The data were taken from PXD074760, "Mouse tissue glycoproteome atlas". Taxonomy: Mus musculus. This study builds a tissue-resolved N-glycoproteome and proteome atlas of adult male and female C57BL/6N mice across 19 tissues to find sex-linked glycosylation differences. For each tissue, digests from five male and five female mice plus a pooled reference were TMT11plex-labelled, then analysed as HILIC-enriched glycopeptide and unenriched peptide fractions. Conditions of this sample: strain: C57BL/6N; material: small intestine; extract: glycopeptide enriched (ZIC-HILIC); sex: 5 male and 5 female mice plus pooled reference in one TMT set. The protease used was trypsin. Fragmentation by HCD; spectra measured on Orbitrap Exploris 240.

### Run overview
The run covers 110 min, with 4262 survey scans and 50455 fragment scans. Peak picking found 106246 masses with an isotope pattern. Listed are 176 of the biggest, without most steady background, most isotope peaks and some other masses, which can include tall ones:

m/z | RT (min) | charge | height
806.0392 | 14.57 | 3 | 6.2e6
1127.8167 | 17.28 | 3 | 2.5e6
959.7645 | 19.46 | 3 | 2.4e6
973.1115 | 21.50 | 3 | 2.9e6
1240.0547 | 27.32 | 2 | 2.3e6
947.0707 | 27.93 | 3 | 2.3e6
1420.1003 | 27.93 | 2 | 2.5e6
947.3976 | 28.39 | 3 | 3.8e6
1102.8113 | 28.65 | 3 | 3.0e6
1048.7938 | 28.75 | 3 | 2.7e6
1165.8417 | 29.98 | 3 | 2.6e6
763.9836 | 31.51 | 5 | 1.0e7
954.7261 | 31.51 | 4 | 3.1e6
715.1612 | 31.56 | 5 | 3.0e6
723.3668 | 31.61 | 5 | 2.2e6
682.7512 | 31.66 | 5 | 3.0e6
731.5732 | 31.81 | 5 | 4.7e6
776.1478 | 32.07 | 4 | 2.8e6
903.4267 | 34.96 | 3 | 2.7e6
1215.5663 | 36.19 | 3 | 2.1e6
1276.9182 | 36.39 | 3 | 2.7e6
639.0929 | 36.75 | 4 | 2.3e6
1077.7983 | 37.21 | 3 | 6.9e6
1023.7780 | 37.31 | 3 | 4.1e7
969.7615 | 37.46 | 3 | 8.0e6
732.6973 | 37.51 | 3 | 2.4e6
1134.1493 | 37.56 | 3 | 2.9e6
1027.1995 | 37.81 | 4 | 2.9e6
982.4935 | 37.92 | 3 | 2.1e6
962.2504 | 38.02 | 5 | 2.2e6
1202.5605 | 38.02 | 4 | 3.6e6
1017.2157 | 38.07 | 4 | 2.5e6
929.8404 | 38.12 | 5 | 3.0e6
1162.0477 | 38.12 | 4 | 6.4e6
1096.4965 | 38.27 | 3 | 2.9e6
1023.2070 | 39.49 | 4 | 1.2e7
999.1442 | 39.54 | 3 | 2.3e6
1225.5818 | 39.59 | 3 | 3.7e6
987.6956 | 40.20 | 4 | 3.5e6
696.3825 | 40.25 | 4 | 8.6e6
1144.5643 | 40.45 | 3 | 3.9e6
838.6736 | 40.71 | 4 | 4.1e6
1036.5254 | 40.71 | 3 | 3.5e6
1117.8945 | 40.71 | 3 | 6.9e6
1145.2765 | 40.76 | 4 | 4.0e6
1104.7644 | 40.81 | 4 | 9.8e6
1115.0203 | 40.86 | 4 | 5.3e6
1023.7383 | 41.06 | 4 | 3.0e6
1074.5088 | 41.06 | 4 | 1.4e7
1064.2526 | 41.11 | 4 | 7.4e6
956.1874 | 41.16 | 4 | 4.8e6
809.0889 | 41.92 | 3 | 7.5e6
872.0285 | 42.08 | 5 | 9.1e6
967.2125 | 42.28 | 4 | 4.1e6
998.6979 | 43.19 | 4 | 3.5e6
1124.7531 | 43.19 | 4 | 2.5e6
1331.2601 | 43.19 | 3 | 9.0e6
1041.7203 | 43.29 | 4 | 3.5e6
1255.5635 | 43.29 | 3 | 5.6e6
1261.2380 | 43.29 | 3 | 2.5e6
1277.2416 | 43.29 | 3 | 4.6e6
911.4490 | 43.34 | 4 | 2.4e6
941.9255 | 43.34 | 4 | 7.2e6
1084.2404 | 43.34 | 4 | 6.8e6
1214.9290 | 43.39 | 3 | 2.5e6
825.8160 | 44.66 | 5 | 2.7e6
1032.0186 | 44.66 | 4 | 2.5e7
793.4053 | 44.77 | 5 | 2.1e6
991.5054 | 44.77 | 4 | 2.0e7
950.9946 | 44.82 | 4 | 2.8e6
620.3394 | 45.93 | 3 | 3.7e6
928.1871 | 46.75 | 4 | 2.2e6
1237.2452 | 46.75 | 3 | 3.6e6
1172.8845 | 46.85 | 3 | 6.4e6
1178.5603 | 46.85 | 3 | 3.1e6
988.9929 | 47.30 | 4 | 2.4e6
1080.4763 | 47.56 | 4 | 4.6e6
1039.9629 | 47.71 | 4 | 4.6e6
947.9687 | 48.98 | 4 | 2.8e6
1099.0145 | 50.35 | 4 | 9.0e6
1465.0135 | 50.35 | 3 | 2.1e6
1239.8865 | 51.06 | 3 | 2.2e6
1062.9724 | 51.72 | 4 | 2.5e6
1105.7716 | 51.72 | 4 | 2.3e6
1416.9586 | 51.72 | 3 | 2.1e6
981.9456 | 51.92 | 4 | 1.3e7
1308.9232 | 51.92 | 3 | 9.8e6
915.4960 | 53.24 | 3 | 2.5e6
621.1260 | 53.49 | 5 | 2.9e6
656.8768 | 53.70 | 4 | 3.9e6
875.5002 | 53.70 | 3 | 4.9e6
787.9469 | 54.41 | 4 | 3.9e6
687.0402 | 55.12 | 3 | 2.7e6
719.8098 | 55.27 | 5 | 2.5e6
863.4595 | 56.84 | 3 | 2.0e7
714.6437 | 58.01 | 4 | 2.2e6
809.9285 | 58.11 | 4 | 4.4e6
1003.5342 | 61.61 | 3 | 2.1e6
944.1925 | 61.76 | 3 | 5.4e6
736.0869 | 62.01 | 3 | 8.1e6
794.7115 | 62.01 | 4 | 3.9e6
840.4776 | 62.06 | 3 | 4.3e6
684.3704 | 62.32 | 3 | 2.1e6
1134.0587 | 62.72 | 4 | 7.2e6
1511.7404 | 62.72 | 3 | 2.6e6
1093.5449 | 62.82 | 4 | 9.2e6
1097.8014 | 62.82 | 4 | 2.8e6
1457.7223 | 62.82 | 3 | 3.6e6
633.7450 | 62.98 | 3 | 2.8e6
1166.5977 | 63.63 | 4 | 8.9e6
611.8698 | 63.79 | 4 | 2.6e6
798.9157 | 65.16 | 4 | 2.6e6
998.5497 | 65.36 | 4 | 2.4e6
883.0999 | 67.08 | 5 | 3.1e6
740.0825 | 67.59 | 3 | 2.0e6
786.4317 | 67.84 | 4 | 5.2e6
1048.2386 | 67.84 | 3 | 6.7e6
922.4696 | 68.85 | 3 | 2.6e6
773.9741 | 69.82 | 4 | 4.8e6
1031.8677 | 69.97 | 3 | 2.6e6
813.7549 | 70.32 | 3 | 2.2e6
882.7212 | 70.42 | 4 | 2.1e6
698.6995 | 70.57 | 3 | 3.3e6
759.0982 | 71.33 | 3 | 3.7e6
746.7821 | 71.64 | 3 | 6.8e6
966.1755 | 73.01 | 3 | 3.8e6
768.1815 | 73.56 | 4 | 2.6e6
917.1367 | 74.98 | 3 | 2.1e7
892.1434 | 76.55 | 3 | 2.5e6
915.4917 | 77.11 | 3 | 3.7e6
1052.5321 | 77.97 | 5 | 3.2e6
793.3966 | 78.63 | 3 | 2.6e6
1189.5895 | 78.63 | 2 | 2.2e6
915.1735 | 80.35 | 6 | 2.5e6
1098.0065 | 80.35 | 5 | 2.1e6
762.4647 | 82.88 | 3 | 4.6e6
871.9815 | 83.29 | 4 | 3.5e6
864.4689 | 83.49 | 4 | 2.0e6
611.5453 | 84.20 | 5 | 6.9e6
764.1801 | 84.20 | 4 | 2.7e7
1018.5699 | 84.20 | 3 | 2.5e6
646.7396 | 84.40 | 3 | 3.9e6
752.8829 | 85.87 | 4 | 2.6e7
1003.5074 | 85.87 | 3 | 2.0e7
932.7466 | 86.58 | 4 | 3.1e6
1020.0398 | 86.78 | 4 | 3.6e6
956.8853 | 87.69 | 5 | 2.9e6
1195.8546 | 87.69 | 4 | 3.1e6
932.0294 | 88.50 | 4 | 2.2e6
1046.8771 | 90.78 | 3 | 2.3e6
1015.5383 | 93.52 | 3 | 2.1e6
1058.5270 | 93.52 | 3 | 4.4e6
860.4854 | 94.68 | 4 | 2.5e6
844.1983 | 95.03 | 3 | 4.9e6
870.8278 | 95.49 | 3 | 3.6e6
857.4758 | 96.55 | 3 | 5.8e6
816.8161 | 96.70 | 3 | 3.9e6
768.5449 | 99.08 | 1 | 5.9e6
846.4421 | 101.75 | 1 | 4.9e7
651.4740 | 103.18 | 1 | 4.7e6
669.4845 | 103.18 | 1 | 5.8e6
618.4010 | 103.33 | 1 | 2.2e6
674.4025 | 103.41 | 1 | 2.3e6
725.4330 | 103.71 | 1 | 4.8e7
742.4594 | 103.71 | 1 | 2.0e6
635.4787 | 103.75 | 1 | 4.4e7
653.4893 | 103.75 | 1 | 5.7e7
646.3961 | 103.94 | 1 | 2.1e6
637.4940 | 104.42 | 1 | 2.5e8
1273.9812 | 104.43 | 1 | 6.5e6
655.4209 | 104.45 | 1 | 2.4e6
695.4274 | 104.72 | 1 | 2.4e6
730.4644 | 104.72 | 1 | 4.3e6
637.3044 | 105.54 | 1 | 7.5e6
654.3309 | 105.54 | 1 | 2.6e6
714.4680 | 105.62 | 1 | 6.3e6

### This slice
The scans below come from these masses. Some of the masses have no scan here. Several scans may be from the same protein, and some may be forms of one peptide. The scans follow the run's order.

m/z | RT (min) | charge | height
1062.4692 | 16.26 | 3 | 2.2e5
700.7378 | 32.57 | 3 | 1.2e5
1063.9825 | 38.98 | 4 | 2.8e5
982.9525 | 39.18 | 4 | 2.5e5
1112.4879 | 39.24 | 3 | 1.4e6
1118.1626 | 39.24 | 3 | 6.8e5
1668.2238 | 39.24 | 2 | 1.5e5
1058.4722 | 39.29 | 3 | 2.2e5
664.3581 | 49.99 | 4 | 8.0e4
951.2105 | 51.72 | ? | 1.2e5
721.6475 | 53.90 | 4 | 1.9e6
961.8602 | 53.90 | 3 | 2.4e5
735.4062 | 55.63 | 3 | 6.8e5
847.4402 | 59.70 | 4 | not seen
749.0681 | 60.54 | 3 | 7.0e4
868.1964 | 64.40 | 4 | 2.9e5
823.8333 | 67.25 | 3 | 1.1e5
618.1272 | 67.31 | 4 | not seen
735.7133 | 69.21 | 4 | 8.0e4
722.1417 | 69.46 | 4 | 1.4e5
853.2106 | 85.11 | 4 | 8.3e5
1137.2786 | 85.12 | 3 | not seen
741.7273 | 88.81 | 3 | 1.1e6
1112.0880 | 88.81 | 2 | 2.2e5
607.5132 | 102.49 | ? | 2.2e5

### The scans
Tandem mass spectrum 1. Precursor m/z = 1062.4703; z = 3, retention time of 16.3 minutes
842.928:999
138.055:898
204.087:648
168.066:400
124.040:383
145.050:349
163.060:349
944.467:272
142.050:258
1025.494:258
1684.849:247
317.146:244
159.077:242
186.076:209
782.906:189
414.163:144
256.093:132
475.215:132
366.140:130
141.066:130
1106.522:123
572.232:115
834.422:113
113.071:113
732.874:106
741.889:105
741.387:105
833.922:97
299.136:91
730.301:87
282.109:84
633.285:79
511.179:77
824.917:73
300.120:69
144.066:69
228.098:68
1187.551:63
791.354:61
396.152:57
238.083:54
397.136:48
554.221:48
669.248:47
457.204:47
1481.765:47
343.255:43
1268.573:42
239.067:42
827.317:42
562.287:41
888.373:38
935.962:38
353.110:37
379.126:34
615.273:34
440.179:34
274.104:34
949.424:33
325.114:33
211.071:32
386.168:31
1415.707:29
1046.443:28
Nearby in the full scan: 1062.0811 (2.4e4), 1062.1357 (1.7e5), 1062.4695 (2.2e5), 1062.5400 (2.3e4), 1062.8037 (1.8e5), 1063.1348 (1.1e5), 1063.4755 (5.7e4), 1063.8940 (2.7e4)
Peak annotations: none made
Assignment: unknown

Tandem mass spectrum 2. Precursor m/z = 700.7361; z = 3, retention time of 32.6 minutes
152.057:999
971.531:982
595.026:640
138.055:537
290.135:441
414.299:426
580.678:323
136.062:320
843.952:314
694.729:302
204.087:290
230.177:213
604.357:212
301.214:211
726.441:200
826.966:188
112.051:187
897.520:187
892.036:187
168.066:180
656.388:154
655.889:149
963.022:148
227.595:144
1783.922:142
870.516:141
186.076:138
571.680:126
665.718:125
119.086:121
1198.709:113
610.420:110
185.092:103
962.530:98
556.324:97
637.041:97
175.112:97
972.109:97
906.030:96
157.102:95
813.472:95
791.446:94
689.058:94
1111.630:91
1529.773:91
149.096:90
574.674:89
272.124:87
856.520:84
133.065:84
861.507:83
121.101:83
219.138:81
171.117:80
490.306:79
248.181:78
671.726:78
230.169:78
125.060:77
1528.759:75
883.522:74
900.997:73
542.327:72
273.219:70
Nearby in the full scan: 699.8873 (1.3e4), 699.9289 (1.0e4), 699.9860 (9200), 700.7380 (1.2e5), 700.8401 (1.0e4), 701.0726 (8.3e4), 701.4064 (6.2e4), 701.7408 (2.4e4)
Peak annotations:
290.14 y3 +PSS
843.95 y14^2
301.21 b1 +[TMT6plex]-A
414.30 b2 +I
610.42 b4 +PV
1111.63 b8
556.32 b8^2
870.52 b12^2
906.03 b13^2 +A
272.12 y3-H2O
971.53 y8-H2O
726.44 b9-NH3^2
861.51 b12-H2O^2
897.52 b13-NH3^2
273.22 a1
694.73 p-H2O^3
Assignment: [TMT6plex]-AIPVSREEK[TMT6plex]PSSAPSS (0.90)

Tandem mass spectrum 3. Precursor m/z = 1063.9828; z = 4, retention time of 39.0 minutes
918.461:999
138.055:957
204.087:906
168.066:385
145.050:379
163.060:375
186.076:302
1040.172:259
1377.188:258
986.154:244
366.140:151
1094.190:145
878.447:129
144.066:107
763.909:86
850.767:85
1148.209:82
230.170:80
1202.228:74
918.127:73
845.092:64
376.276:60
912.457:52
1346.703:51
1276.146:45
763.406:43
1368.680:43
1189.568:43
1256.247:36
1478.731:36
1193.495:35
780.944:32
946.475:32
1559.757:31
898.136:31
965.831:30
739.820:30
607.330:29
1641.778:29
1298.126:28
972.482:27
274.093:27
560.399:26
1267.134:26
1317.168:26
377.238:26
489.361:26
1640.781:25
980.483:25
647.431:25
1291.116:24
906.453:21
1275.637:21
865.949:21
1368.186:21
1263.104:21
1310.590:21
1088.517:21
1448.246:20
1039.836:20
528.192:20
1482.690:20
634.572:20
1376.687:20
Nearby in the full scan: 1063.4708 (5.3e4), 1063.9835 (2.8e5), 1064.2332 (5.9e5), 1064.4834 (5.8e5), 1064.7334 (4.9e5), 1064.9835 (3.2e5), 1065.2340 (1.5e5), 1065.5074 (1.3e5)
Peak annotations:
376.28 y1 +K[TMT6plex]
489.36 y2 +L
560.40 y3 +A
647.43 y4 +S
972.48 y14^2
377.24 b1 +[TMT6plex]-F
607.33 b3 +TE
1193.50 b7
739.82 b9^2 +ER
138.06 oxonium HexNAc fragment
144.07 oxonium HexNAc fragment
168.07 oxonium HexNAc-2H2O
186.08 oxonium HexNAc-H2O
204.09 oxonium HexNAc
366.14 oxonium HexHexNAc
528.19 oxonium Hex2HexNAc
850.77 Y0^3
918.46 Y1^3
986.15 Y2^3
1040.17 Y3^3
1094.19 Y4^3
1148.21 Y5^3
1275.64 Y0^2
1377.19 Y1^2
1478.73 Y2^2
1559.76 Y3^2
1640.78 Y4^2
230.17 intact tag
1276.15 Y0^2+i
Assignment: [TMT6plex]-FTEC[Carbamidomethyl]C[Carbamidomethyl]HEERPLNTSALK[TMT6plex] plus an N-glycan near 1703 Da; its composition is open (0.90)

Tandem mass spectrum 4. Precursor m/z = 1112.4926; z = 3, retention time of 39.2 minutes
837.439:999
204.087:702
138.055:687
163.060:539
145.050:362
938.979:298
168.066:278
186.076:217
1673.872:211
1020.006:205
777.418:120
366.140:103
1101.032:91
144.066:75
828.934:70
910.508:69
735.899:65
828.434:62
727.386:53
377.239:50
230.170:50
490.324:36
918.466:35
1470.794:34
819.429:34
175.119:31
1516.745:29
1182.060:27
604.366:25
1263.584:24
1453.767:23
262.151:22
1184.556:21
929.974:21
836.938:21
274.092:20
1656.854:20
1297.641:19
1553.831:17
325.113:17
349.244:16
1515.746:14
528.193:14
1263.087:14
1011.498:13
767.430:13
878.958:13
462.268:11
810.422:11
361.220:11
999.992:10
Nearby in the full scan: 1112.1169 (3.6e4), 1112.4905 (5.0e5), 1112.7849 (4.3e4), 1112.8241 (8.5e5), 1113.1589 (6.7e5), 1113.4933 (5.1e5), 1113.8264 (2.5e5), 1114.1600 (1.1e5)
Peak annotations:
175.12 y1 +R
262.15 y2 +S
361.22 y3 +V
462.27 y4 +T
377.24 b1 +[TMT6plex]-F
490.32 b2 +I
604.37 b3 +N
767.43 b4 +Y
349.24 a1
138.06 oxonium HexNAc fragment
144.07 oxonium HexNAc fragment
168.07 oxonium HexNAc-2H2O
186.08 oxonium HexNAc-H2O
204.09 oxonium HexNAc
366.14 oxonium HexHexNAc
528.19 oxonium Hex2HexNAc
735.90 Y0^2
837.44 Y1^2
938.98 Y2^2
1020.01 Y3^2
1101.03 Y4^2
1182.06 Y5^2
1470.79 Y0
1673.87 Y1
230.17 intact tag
Assignment: [TMT6plex]-FINYNQTVSR, glycosylated (about 1865 Da of glycan, composition uncertain) (0.90)

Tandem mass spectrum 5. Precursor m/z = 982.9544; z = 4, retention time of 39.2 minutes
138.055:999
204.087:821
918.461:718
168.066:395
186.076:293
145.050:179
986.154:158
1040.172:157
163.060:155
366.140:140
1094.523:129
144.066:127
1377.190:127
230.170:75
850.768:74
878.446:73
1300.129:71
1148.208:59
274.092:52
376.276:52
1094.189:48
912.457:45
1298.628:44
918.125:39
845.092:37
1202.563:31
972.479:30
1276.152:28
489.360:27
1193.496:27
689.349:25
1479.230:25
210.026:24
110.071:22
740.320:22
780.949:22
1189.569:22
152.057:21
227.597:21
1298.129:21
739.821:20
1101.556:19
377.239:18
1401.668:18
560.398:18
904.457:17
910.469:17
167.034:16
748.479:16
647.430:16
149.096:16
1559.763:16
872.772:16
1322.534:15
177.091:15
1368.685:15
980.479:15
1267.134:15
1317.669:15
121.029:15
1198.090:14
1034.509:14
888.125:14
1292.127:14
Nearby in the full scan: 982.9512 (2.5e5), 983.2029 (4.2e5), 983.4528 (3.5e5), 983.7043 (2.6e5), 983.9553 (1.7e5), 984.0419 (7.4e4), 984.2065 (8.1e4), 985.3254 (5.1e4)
Peak annotations:
376.28 y1 +K[TMT6plex]
489.36 y2 +L
560.40 y3 +A
647.43 y4 +S
748.48 y5 +T
972.48 y14^2
377.24 b1 +[TMT6plex]-F
1193.50 b7
1322.53 b8 +E
739.82 b9^2 +R
138.06 oxonium HexNAc fragment
144.07 oxonium HexNAc fragment
168.07 oxonium HexNAc-2H2O
186.08 oxonium HexNAc-H2O
204.09 oxonium HexNAc
366.14 oxonium HexHexNAc
850.77 Y0^3
918.46 Y1^3
986.15 Y2^3
1040.17 Y3^3
1094.19 Y4^3
1148.21 Y5^3
1377.19 Y1^2
1559.76 Y3^2
110.07 H immonium
230.17 intact tag
740.32 b9^2+i
1094.52 Y4^3+i
Assignment: [TMT6plex]-FTEC[Carbamidomethyl]C[Carbamidomethyl]HEERPLNTSALK[TMT6plex] carrying about 1379 Da of N-glycan of unsettled composition (0.90)

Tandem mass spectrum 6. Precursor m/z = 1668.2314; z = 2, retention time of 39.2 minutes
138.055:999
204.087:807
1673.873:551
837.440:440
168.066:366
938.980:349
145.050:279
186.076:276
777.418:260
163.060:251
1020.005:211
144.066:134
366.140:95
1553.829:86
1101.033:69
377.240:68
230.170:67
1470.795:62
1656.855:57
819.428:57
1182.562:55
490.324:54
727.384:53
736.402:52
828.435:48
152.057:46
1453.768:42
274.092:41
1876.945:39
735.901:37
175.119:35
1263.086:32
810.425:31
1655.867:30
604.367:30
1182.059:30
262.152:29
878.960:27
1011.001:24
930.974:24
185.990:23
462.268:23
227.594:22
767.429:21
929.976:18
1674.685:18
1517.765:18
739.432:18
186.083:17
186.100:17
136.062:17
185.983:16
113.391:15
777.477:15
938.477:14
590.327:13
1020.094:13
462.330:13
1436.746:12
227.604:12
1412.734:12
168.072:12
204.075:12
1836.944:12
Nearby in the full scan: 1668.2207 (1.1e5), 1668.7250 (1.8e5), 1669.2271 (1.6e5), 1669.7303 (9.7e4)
Peak annotations:
175.12 y1 +R
262.15 y2 +S
462.27 y4 +TV
590.33 y5 +Q
377.24 b1 +[TMT6plex]-F
490.32 b2 +I
604.37 b3 +N
767.43 b4 +Y
462.33 a2
739.43 a4
138.06 oxonium HexNAc fragment
144.07 oxonium HexNAc fragment
168.07 oxonium HexNAc-2H2O
186.08 oxonium HexNAc-H2O
204.09 oxonium HexNAc
366.14 oxonium HexHexNAc
735.90 Y0^2
837.44 Y1^2
938.98 Y2^2
1020.01 Y3^2
1101.03 Y4^2
1182.06 Y5^2
1470.80 Y0
1673.87 Y1
1876.95 Y2
230.17 intact tag
736.40 Y0^2+i
1182.56 Y5^2+i
Assignment: [TMT6plex]-FINYNQTVSR with an N-glycan of about 1865 Da, composition not settled (0.90)

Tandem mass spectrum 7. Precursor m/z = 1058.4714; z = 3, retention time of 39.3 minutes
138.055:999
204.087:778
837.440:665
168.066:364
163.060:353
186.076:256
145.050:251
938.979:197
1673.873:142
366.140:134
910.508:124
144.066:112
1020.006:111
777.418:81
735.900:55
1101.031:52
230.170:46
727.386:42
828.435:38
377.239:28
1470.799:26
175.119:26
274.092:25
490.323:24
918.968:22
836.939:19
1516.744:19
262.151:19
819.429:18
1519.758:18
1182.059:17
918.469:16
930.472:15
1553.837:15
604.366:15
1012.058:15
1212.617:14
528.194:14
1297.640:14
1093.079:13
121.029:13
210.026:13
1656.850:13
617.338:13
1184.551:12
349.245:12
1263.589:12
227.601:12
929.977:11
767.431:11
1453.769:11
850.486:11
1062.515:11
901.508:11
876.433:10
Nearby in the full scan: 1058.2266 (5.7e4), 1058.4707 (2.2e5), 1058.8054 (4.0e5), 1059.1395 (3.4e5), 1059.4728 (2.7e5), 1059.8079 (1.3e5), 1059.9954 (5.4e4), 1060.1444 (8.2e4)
Peak annotations:
175.12 y1 +R
262.15 y2 +S
377.24 b1 +[TMT6plex]-F
490.32 b2 +I
604.37 b3 +N
767.43 b4 +Y
349.25 a1
138.06 oxonium HexNAc fragment
144.07 oxonium HexNAc fragment
168.07 oxonium HexNAc-2H2O
186.08 oxonium HexNAc-H2O
204.09 oxonium HexNAc
366.14 oxonium HexHexNAc
528.19 oxonium Hex2HexNAc
735.90 Y0^2
837.44 Y1^2
938.98 Y2^2
1020.01 Y3^2
1101.03 Y4^2
1182.06 Y5^2
1470.80 Y0
1673.87 Y1
230.17 intact tag
Assignment: [TMT6plex]-FINYNQTVSR plus an N-glycan near 1703 Da; its composition is open (0.90)

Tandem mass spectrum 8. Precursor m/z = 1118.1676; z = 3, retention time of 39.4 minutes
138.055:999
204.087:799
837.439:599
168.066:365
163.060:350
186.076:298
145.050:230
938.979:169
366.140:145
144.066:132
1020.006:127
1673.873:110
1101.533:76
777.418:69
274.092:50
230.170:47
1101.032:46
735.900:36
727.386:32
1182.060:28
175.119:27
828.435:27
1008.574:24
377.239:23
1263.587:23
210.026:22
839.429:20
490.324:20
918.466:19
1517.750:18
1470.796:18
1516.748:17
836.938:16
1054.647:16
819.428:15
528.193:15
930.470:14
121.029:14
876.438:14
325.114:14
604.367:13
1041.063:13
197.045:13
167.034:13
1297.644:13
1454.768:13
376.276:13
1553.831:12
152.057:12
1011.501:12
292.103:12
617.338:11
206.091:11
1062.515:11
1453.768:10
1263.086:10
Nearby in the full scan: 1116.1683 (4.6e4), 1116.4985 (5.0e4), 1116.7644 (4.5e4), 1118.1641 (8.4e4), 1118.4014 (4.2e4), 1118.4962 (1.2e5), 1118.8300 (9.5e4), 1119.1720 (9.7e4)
Peak annotations:
175.12 y1 +R
377.24 b1 +[TMT6plex]-F
490.32 b2 +I
604.37 b3 +N
138.06 oxonium HexNAc fragment
144.07 oxonium HexNAc fragment
168.07 oxonium HexNAc-2H2O
186.08 oxonium HexNAc-H2O
204.09 oxonium HexNAc
274.09 oxonium NeuAc-H2O
292.10 oxonium NeuAc
366.14 oxonium HexHexNAc
528.19 oxonium Hex2HexNAc
735.90 Y0^2
837.44 Y1^2
938.98 Y2^2
1020.01 Y3^2
1101.03 Y4^2
1182.06 Y5^2
1470.80 Y0
1673.87 Y1
230.17 intact tag
1101.53 Y4^2+i
Assignment: [TMT6plex]-FINYNQTVSR with an N-glycan of about 1882 Da, composition not settled (0.90)

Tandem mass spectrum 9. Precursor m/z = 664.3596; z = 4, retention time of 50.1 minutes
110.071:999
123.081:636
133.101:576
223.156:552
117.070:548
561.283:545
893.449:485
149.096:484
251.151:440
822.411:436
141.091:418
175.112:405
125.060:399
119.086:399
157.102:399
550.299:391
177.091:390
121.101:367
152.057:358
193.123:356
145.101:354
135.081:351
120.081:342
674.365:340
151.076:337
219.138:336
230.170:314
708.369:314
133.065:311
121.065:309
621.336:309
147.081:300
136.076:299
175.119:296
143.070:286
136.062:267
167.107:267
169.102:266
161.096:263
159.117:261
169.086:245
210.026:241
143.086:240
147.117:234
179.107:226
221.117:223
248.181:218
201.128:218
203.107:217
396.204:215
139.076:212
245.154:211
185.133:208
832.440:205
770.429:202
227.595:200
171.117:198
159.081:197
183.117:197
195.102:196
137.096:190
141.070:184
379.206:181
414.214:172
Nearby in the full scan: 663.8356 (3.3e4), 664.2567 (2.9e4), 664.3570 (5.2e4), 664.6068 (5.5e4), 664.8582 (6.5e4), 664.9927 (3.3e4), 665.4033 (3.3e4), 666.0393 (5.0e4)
Peak annotations:
175.12 y1 +R
550.30 y4 +FVE
621.34 y5 +A
708.37 y6 +S
822.41 y7 +N
893.45 y8 +A
251.15 b2 +HI
414.21 b3 +Y
561.28 b4 +F
674.37 b5 +I
832.44 b7 +TG
396.20 b3-H2O
379.21 b6-H2O^2
223.16 a2
110.07 H immonium
120.08 F immonium
136.08 Y immonium
230.17 intact tag
Assignment: HIYFITGETK[TMT6plex]DQVANSAFVER (0.99)

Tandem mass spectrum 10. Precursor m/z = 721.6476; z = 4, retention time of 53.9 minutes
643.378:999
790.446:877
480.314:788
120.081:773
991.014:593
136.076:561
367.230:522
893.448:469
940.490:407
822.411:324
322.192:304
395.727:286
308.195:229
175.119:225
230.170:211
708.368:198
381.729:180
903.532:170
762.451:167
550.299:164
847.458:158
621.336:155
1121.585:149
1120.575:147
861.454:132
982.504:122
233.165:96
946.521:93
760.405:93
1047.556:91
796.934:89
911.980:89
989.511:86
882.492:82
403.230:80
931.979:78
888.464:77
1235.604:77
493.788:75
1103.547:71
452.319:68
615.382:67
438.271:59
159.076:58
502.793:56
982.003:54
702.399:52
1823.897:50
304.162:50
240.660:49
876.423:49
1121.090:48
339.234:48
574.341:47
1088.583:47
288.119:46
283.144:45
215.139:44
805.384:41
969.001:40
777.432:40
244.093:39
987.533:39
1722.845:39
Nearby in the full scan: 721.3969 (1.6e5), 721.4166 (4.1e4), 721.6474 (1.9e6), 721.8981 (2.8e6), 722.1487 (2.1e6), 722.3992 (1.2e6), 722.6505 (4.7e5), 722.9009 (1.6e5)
Against scan 9, the neutral mass is about 229.15 Da heavier. The peaks in common include scan 9's y1, y4, y5, y6, y7 and y8. Moved by the same mass: scan 9's b2 to 480.31, b3 to 643.38, b4 to 790.45, b5 to 903.53.
Peak annotations:
175.12 y1 +R
304.16 y2 +E
403.23 y3 +V
550.30 y4 +F
621.34 y5 +A
708.37 y6 +S
822.41 y7 +N
893.45 y8 +A
1120.58 y10 +QV
1235.60 y11 +D
796.93 y12^2 +K[TMT6plex]
847.46 y13^2 +T
911.98 y14^2 +E
940.49 y15^2 +G
991.01 y16^2 +T
1047.56 y17^2 +I
1121.09 y18^2 +F
367.23 b1 +[TMT6plex]-H
480.31 b2 +I
240.66 b2^2
643.38 b3 +Y
322.19 b3^2
790.45 b4 +F
395.73 b4^2
903.53 b5 +I
502.79 b6^2 +T
882.49 b11^2
946.52 b12^2 +Q
805.38 y7-NH3
876.42 y8-NH3
1103.55 y10-NH3
931.98 y15-NH3^2
982.00 y16-H2O^2
982.50 y16-NH3^2
493.79 b6-H2O^2
987.53 b13-NH3^2
339.23 a1
452.32 a2
615.38 a3
762.45 a4
159.08 TG internal
215.14 IT internal
244.09 DQ internal
288.12 TGE internal
574.34 TK[TMT6plex]D internal
702.40 TK[TMT6plex]DQ internal
120.08 F immonium
136.08 Y immonium
230.17 intact tag
1121.59 y10+i
Assignment: [TMT6plex]-HIYFITGETK[TMT6plex]DQVANSAFVER (0.99)

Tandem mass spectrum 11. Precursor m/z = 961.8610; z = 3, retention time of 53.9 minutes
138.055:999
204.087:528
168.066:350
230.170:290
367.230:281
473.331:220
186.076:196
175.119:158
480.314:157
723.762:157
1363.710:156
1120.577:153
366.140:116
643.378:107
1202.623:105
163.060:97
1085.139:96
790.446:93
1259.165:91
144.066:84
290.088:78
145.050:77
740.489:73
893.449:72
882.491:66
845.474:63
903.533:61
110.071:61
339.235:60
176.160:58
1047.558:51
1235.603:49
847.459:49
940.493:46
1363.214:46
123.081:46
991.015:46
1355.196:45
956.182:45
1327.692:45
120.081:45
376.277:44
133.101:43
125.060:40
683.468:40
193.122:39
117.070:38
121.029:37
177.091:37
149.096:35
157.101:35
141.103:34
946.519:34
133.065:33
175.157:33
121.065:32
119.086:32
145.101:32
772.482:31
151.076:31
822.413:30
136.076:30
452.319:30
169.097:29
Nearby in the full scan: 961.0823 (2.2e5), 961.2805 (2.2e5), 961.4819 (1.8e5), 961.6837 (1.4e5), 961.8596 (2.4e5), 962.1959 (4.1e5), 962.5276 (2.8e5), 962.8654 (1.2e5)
Same neutral mass as scan 10, at another charge and at about the same time. The peaks in common include scan 10's y7, y8, y10, y11, y13^2, y15^2, y16^2 and y17^2.
Peak annotations:
175.12 y1 +R
822.41 y7
893.45 y8 +A
1120.58 y10 +QV
1235.60 y11 +D
847.46 y13^2 +TK[TMT6plex]
940.49 y15^2 +GE
991.02 y16^2 +T
1047.56 y17^2 +I
1202.62 y19^2 +YF
1259.17 y20^2 +I
367.23 b1 +[TMT6plex]-H
480.31 b2 +I
643.38 b3 +Y
790.45 b4 +F
903.53 b5 +I
882.49 b11^2
946.52 b12^2 +Q
339.24 a1
452.32 a2
956.18 p-NH3^3
110.07 H immonium
120.08 F immonium
136.08 Y immonium
230.17 intact tag
Assignment: [TMT6plex]-HIYFITGETK[TMT6plex]DQVANSAFVER (0.99)

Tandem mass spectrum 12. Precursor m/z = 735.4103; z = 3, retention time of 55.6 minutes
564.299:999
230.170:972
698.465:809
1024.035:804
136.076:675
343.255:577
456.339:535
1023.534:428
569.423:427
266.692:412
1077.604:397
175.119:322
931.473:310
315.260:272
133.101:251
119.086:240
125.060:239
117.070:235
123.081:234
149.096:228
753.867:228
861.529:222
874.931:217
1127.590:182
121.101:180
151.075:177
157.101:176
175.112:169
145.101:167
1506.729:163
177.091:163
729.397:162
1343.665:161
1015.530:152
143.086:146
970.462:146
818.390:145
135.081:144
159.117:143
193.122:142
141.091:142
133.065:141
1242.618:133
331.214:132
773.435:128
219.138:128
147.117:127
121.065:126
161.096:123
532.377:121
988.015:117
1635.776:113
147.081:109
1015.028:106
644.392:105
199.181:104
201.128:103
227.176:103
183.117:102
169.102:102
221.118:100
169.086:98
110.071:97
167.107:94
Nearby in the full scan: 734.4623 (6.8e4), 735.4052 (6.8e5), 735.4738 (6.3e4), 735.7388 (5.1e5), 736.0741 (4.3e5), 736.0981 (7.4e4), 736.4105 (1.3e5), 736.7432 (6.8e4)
Peak annotations:
175.12 y1 +R
532.38 y2 +K[TMT6plex]
266.69 y2^2
331.21 y3^2 +E
1127.59 y7
564.30 y7^2
1242.62 y8 +D
1343.67 y9 +T
1506.73 y10 +Y
753.87 y10^2
1635.78 y11 +E
818.39 y11^2
874.93 y12^2 +L
931.47 y13^2 +L
343.26 b1 +[TMT6plex]-L
456.34 b2 +L
569.42 b3 +L
698.47 b4 +E
861.53 b5 +Y
1077.60 b7 +TD
644.39 y3-NH3
773.44 y4-NH3
1023.53 y6-NH3
315.26 a1
729.40 p-H2O^3
199.18 LL-CO internal
227.18 LL internal
136.08 Y immonium
230.17 intact tag
Assignment: [TMT6plex]-LLLEYTDSSYEEK[TMT6plex]R (0.99)

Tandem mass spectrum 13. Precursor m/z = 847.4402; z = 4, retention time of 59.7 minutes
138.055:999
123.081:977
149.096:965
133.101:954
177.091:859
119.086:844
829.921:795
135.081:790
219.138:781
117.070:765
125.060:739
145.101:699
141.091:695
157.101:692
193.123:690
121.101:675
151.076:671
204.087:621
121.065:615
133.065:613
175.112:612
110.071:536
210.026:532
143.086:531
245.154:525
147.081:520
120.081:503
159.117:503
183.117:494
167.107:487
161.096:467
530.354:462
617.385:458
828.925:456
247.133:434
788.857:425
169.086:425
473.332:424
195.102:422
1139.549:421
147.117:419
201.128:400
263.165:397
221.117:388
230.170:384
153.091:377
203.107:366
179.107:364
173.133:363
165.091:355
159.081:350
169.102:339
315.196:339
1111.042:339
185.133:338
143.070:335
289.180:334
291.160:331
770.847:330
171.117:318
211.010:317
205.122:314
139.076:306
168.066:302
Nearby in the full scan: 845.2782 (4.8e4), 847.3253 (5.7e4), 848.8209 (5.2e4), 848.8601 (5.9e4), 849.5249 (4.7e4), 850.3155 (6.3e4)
Peak annotations:
473.33 y2 +PK[TMT6plex]
530.35 y3 +G
617.39 y4 +S
1111.04 b20^2
1139.55 b21^2 +G
120.08 F immonium
230.17 intact tag
Assignment: RYRLPSNVDQSALSC[Carbamidomethyl]SLSADGMLTFSGPK[TMT6plex] (0.60)

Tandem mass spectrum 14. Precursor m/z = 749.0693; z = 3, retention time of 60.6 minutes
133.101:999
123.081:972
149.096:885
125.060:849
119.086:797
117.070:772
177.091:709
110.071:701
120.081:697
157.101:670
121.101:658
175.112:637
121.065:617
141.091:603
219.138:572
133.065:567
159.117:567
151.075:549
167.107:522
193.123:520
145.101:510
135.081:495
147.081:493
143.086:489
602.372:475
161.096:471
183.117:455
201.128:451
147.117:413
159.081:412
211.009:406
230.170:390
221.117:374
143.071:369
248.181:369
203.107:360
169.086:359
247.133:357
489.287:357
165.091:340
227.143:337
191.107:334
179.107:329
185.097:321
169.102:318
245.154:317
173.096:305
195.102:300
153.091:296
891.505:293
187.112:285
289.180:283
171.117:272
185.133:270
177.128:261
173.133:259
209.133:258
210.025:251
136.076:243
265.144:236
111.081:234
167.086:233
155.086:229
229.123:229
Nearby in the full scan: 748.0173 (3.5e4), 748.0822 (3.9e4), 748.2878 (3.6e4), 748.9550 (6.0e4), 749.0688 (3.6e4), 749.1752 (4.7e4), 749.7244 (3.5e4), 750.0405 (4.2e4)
Peak annotations:
891.51 y7
489.29 b3 +[TMT6plex]-AST
602.37 b4 +I
120.08 F immonium
230.17 intact tag
Assignment: [TMT6plex]-ASTIFSTGSDSAFQVTQIR (0.60)

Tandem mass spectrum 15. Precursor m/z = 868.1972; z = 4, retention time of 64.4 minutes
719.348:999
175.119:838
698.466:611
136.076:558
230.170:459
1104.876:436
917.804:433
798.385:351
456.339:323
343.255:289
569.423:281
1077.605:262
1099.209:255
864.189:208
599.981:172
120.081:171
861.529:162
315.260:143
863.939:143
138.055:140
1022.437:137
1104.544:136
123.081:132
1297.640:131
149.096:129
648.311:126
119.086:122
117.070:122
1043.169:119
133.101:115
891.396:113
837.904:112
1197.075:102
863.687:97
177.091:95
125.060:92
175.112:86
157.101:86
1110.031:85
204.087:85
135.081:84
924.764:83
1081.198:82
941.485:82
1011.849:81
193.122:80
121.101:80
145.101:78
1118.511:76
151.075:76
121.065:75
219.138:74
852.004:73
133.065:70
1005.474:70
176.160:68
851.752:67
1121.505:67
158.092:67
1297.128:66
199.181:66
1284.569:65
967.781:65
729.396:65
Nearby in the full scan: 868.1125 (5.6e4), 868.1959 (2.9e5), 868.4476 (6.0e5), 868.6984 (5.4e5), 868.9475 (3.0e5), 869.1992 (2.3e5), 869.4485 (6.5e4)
Compared with scan 12, the neutral mass is about 1265.55 Da heavier. Recurring here: that scan's b1, b2, b3, b4, b5, b7 and y1. Shifted by that mass, divided by the ion's charge: scan 12's y7^2 to 1197.08 (y18^2 here).
Peak annotations:
175.12 y1 +R
648.31 y5
719.35 y6 +A
891.40 y8 +GD
1022.44 y9 +M
1121.51 y10 +V
1284.57 y11 +Y
599.98 y13^3 +K[TMT6plex]R
1197.08 y18^2
798.39 y18^3
924.76 y21^3 +YTD
967.78 y22^3 +E
1005.47 y23^3 +L
1043.17 y24^3 +L
343.26 b1 +[TMT6plex]-L
456.34 b2 +L
569.42 b3 +L
698.47 b4 +E
861.53 b5 +Y
1077.61 b7 +TD
729.40 b14^3
917.80 b19^3
941.49 b20^3 +A
1011.85 b22^3 +PN
1099.21 b24^3 +FD
158.09 y1-NH3
315.26 a1
863.69 p-H2O^4
863.94 p-NH3^4
120.08 F immonium
136.08 Y immonium
230.17 intact tag
864.19 p-NH3^4+i
Assignment: [TMT6plex]-LLLEYTDSSYEEK[TMT6plex]RYVMGDAPNFDR (0.99)

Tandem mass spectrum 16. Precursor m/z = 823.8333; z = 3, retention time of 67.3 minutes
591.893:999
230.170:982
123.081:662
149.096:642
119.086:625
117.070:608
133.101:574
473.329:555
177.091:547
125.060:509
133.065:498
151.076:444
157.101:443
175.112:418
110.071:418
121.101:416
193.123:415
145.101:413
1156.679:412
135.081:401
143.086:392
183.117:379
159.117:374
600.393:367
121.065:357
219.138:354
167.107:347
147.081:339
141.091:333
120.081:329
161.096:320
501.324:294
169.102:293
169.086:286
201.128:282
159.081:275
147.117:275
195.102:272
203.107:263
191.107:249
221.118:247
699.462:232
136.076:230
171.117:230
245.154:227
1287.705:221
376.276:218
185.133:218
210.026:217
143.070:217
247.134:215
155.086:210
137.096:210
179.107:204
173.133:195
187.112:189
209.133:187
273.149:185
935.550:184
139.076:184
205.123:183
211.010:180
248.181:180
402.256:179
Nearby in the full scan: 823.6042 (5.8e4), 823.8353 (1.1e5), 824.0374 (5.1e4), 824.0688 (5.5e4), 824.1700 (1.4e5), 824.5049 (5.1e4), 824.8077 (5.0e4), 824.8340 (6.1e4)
Peak annotations:
376.28 y1 +K[TMT6plex]
473.33 y2 +P
591.89 y8^2
935.55 y15^2
402.26 b2 +[TMT6plex]-TA
501.32 b3 +V
600.39 b4 +V
699.46 b5 +V
1287.71 b11
230.17 intact tag
Assignment: [TMT6plex]-TAVVVGTVTDDVRILEVPK[TMT6plex] (0.90)

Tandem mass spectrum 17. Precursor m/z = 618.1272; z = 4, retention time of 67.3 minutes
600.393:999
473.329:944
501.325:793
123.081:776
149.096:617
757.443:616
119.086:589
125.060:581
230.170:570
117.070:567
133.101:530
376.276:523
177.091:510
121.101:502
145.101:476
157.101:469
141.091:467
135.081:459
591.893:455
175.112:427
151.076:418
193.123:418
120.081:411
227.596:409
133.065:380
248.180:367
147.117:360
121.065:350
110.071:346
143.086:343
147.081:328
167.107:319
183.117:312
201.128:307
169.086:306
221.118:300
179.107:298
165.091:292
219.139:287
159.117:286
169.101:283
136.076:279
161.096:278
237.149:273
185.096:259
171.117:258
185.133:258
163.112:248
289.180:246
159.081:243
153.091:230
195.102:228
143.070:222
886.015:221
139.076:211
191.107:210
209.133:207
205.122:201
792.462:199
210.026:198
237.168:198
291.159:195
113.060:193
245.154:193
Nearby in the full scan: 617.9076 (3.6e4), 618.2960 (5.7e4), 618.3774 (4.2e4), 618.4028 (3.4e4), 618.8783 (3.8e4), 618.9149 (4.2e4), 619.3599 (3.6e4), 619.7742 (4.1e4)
The same neutral mass as scan 16, in a different charge state and at about the same time. The peaks in common include that scan's b3, b4, y1, y2 and y8^2.
Peak annotations:
376.28 y1 +K[TMT6plex]
473.33 y2 +P
237.17 y2^2
591.89 y8^2
757.44 y11^2 +TDD
886.02 y14^2 +GTV
501.33 b3 +[TMT6plex]-TAV
600.39 b4 +V
230.17 intact tag
Assignment: [TMT6plex]-TAVVVGTVTDDVRILEVPK[TMT6plex] (0.90)

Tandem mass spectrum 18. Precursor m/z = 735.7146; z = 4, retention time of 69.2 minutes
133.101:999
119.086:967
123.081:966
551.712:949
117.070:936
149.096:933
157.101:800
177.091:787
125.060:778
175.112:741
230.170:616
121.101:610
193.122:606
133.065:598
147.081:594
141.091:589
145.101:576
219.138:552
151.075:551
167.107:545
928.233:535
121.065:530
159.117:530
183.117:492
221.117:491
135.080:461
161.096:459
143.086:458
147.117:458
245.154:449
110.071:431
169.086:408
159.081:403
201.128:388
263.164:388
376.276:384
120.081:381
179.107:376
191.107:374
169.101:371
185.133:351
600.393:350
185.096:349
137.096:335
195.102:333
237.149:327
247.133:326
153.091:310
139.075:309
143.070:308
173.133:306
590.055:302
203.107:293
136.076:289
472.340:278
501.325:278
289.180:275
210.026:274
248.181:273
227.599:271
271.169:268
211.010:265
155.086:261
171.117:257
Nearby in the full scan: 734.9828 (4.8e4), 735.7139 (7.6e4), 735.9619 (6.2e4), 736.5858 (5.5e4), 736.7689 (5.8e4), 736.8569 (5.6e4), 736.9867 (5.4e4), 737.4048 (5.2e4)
Relative to scan 17, the neutral mass is about 470.35 Da heavier. Recurring here: that scan's b3, b4 and y1. Shifted by that mass, divided by the ion's charge: that scan's y2^2 to 472.34 (y4^2 here).
Peak annotations:
376.28 y1 +K[TMT6plex]
472.34 y4^2 +PK[TMT6plex]L
551.71 y10^3
590.06 y11^3 +D
501.33 b3 +[TMT6plex]-TAV
600.39 b4 +V
230.17 intact tag
Assignment: [TMT6plex]-TAVVVGTVTDDVRILEVPK[TMT6plex]LK[TMT6plex] (0.90)

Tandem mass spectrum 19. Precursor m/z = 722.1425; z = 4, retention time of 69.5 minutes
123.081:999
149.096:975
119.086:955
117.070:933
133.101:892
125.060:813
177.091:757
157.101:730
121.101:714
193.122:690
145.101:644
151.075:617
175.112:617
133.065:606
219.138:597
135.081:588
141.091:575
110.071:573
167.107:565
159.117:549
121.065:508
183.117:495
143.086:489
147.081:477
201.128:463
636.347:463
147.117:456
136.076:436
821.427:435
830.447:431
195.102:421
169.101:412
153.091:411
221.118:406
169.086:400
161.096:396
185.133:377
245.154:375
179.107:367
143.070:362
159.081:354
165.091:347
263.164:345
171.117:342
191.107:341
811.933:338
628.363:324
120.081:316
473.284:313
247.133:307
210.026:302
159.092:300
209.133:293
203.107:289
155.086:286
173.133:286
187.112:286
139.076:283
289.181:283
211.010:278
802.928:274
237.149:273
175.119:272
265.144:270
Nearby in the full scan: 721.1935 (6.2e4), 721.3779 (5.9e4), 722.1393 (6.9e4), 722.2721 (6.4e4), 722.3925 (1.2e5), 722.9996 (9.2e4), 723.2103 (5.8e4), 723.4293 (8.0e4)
Peak annotations:
175.12 y1 +R
473.28 y4 +QAV
237.15 y4^2
636.35 y5 +Y
821.43 y7 +GQ
830.45 b6
811.93 b14^2
802.93 b14-H2O^2
110.07 H immonium
136.08 Y immonium
Assignment: [TMT6plex]-VTEVDGVLDALHGSVLTEGQYQAVR (0.90)

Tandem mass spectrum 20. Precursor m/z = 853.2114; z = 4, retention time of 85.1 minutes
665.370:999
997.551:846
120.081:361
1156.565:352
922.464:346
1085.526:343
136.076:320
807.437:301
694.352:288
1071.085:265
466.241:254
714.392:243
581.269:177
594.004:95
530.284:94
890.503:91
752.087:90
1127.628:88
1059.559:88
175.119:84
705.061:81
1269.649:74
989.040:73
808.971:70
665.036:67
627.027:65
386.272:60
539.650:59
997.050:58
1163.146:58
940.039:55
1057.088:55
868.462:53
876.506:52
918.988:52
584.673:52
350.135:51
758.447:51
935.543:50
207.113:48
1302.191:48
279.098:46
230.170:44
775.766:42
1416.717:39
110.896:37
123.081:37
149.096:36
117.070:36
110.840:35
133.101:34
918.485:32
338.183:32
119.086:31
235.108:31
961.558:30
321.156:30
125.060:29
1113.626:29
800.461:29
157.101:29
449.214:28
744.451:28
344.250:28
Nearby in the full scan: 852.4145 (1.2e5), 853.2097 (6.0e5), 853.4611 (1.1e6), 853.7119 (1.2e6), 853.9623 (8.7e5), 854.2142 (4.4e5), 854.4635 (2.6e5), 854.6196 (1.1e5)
Peak annotations:
175.12 y1 +R
338.18 y2 +Y
466.24 y3 +Q
581.27 y4 +D
694.35 y5 +L
807.44 y6 +I
922.46 y7 +D
1085.53 y8 +Y
1156.57 y9 +A
1269.65 y10 +L
1416.72 y11 +F
386.27 b1 +[TMT6plex]-R
1059.56 b7
530.28 b7^2
758.45 b9^2 +K[TMT6plex]V
808.97 b10^2 +T
539.65 b10^3
890.50 b11^2 +Y
594.00 b11^3
940.04 b12^2 +V
627.03 b12^3
997.55 b13^2 +D
665.37 b13^3
1071.09 b14^2 +F
714.39 b14^3
1127.63 b15^2 +L
752.09 b15^3
1163.15 b16^2 +A
775.77 b16^3
1302.19 b18^2 +YD
868.46 b18^3
321.16 y2-NH3
449.21 y3-NH3
800.46 b10-NH3^2
989.04 b13-NH3^2
207.11 AY-CO internal
235.11 AY internal
279.10 YD internal
350.14 AYD internal
120.08 F immonium
136.08 Y immonium
230.17 intact tag
Assignment: [TMT6plex]-RPWFAGDK[TMT6plex]VTYVDFLAYDILDQYR (0.99)

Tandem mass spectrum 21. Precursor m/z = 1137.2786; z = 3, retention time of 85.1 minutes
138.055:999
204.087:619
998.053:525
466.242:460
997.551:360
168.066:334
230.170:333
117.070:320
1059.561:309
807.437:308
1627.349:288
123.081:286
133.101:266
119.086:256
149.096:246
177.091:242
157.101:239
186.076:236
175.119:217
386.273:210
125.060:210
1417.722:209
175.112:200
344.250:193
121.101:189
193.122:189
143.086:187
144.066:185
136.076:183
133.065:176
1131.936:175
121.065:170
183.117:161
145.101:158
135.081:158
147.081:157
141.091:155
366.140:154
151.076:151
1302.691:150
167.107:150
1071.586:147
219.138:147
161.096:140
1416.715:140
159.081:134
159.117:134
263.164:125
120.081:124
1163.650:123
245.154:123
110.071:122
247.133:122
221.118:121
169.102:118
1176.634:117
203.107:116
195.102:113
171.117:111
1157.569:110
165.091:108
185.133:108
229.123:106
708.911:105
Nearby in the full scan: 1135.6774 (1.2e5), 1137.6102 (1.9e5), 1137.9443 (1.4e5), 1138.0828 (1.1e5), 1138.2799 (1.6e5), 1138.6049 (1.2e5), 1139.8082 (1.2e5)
Same neutral mass as scan 20, in a different charge state and at about the same time. Recurring here: scan 20's b1, b7, b13^2, y1, y3, y6 and y11.
Peak annotations:
175.12 y1 +R
466.24 y3 +QY
807.44 y6 +ILD
1416.72 y11
386.27 b1 +[TMT6plex]-R
1059.56 b7
708.91 b8^2 +K[TMT6plex]
997.55 b13^2
120.08 F immonium
136.08 Y immonium
230.17 intact tag
998.05 b13^2+i
1417.72 y11+i
Assignment: [TMT6plex]-RPWFAGDK[TMT6plex]VTYVDFLAYDILDQYR (0.90)

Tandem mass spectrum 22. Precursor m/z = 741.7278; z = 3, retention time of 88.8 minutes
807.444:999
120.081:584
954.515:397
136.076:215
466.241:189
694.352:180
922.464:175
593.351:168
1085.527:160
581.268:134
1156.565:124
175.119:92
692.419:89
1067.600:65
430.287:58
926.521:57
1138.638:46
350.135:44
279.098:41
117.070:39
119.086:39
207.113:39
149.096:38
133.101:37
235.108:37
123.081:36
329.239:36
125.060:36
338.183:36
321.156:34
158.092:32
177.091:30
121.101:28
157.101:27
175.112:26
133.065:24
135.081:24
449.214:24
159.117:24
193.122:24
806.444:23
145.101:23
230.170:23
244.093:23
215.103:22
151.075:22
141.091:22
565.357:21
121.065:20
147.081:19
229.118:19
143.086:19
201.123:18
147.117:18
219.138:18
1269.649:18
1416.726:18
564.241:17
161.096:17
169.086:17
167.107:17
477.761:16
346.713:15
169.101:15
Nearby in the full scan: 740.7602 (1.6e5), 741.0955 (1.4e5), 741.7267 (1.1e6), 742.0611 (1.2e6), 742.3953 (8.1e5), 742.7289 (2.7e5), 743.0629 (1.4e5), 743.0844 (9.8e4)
Relative to scan 20, the neutral mass is about 1186.65 Da lighter. The peaks in common include that scan's y2, y3, y4, y5, y7, y8, y9 and y10.
Peak annotations:
175.12 y1 +R
338.18 y2 +Y
466.24 y3 +Q
581.27 y4 +D
694.35 y5 +L
922.46 y7 +DI
1085.53 y8 +Y
1156.57 y9 +A
1269.65 y10 +L
329.24 b1 +[TMT6plex]-V
430.29 b2 +T
593.35 b3 +Y
692.42 b4 +V
807.44 b5 +D
954.52 b6 +F
1067.60 b7 +L
1138.64 b8 +A
1416.73 b10 +YD
158.09 y1-NH3
321.16 y2-NH3
449.21 y3-NH3
564.24 y4-NH3
565.36 a3
926.52 a6
201.12 DI-CO internal
207.11 AY-CO internal
215.10 VD internal
229.12 DI internal
235.11 AY internal
244.09 DQ internal
279.10 YD internal
350.14 AYD internal
120.08 F immonium
136.08 Y immonium
230.17 intact tag
Assignment: [TMT6plex]-VTYVDFLAYDILDQYR (0.99)

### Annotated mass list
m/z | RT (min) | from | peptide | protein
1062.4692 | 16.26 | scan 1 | unlabelled | -
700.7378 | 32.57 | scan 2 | [TMT6plex]-AIPVSREEK[TMT6plex]PSSAPSS | Cryaa
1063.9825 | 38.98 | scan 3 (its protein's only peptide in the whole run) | [TMT6plex]-FTEC[Carbamidomethyl]C[Carbamidomethyl]HEERPLNTSALK[TMT6plex] carrying about 1703 Da of N-glycan of unsettled composition | Tor1b (rests on one peptide)
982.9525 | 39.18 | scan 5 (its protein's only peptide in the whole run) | [TMT6plex]-FTEC[Carbamidomethyl]C[Carbamidomethyl]HEERPLNTSALK[TMT6plex], glycosylated (about 1379 Da of glycan, composition uncertain) | Tor1b (rests on one peptide)
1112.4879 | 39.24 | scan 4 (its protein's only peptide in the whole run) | [TMT6plex]-FINYNQTVSR with an N-glycan of about 1865 Da, composition not settled | Emc1 (rests on one peptide)
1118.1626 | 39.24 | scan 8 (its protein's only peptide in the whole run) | [TMT6plex]-FINYNQTVSR carrying about 1882 Da of N-glycan of unsettled composition | Emc1 (rests on one peptide)
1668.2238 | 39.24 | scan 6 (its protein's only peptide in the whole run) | [TMT6plex]-FINYNQTVSR carrying about 1865 Da of N-glycan of unsettled composition | Emc1 (rests on one peptide)
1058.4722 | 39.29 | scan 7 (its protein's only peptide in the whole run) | [TMT6plex]-FINYNQTVSR carrying about 1703 Da of N-glycan of unsettled composition | Emc1 (rests on one peptide)
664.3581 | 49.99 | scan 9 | HIYFITGETK[TMT6plex]DQVANSAFVER | Hsp90aa1
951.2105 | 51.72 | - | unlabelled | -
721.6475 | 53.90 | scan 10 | [TMT6plex]-HIYFITGETK[TMT6plex]DQVANSAFVER | Hsp90aa1
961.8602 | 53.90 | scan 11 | [TMT6plex]-HIYFITGETK[TMT6plex]DQVANSAFVER | Hsp90aa1
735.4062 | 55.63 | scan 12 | [TMT6plex]-LLLEYTDSSYEEK[TMT6plex]R | Gstm3
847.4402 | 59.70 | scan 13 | RYRLPSNVDQSALSC[Carbamidomethyl]SLSADGMLTFSGPK[TMT6plex] (uncertain) | Cryaa, if the peptide is right
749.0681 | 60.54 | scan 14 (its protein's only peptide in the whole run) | [TMT6plex]-ASTIFSTGSDSAFQVTQIR (uncertain) | Zzef1, if the peptide is right (rests on one peptide)
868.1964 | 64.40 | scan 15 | [TMT6plex]-LLLEYTDSSYEEK[TMT6plex]RYVMGDAPNFDR | Gstm3
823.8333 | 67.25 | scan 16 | [TMT6plex]-TAVVVGTVTDDVRILEVPK[TMT6plex] | Rpl18
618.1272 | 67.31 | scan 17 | [TMT6plex]-TAVVVGTVTDDVRILEVPK[TMT6plex] | Rpl18
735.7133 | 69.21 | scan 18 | [TMT6plex]-TAVVVGTVTDDVRILEVPK[TMT6plex]LK[TMT6plex] | Rpl18
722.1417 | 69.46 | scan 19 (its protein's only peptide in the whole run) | [TMT6plex]-VTEVDGVLDALHGSVLTEGQYQAVR | Pycard (rests on one peptide)
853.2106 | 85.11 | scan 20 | [TMT6plex]-RPWFAGDK[TMT6plex]VTYVDFLAYDILDQYR | Gstm3 (or a close relative)
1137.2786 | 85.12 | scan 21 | [TMT6plex]-RPWFAGDK[TMT6plex]VTYVDFLAYDILDQYR | Gstm3 (or a close relative)
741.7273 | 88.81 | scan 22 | [TMT6plex]-VTYVDFLAYDILDQYR | Gstm3 (or a close relative)
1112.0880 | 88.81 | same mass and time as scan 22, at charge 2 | [TMT6plex]-VTYVDFLAYDILDQYR | Gstm3 (or a close relative)
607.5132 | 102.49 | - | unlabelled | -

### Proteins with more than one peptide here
- Scans 12, 15, 20, 21 and 22: 4 peptides of Glutathione S-transferase Mu 3 (Gstm3, P19639). These scans cover residues 19-43 and 145-168 of its 218 residues. 2 of the peptides could also come from a close relative.
- Scans 16, 17 and 18: 2 peptides of Large ribosomal subunit protein eL18 (Rpl18, P35980). These scans cover residues 79-99 of its 188 residues.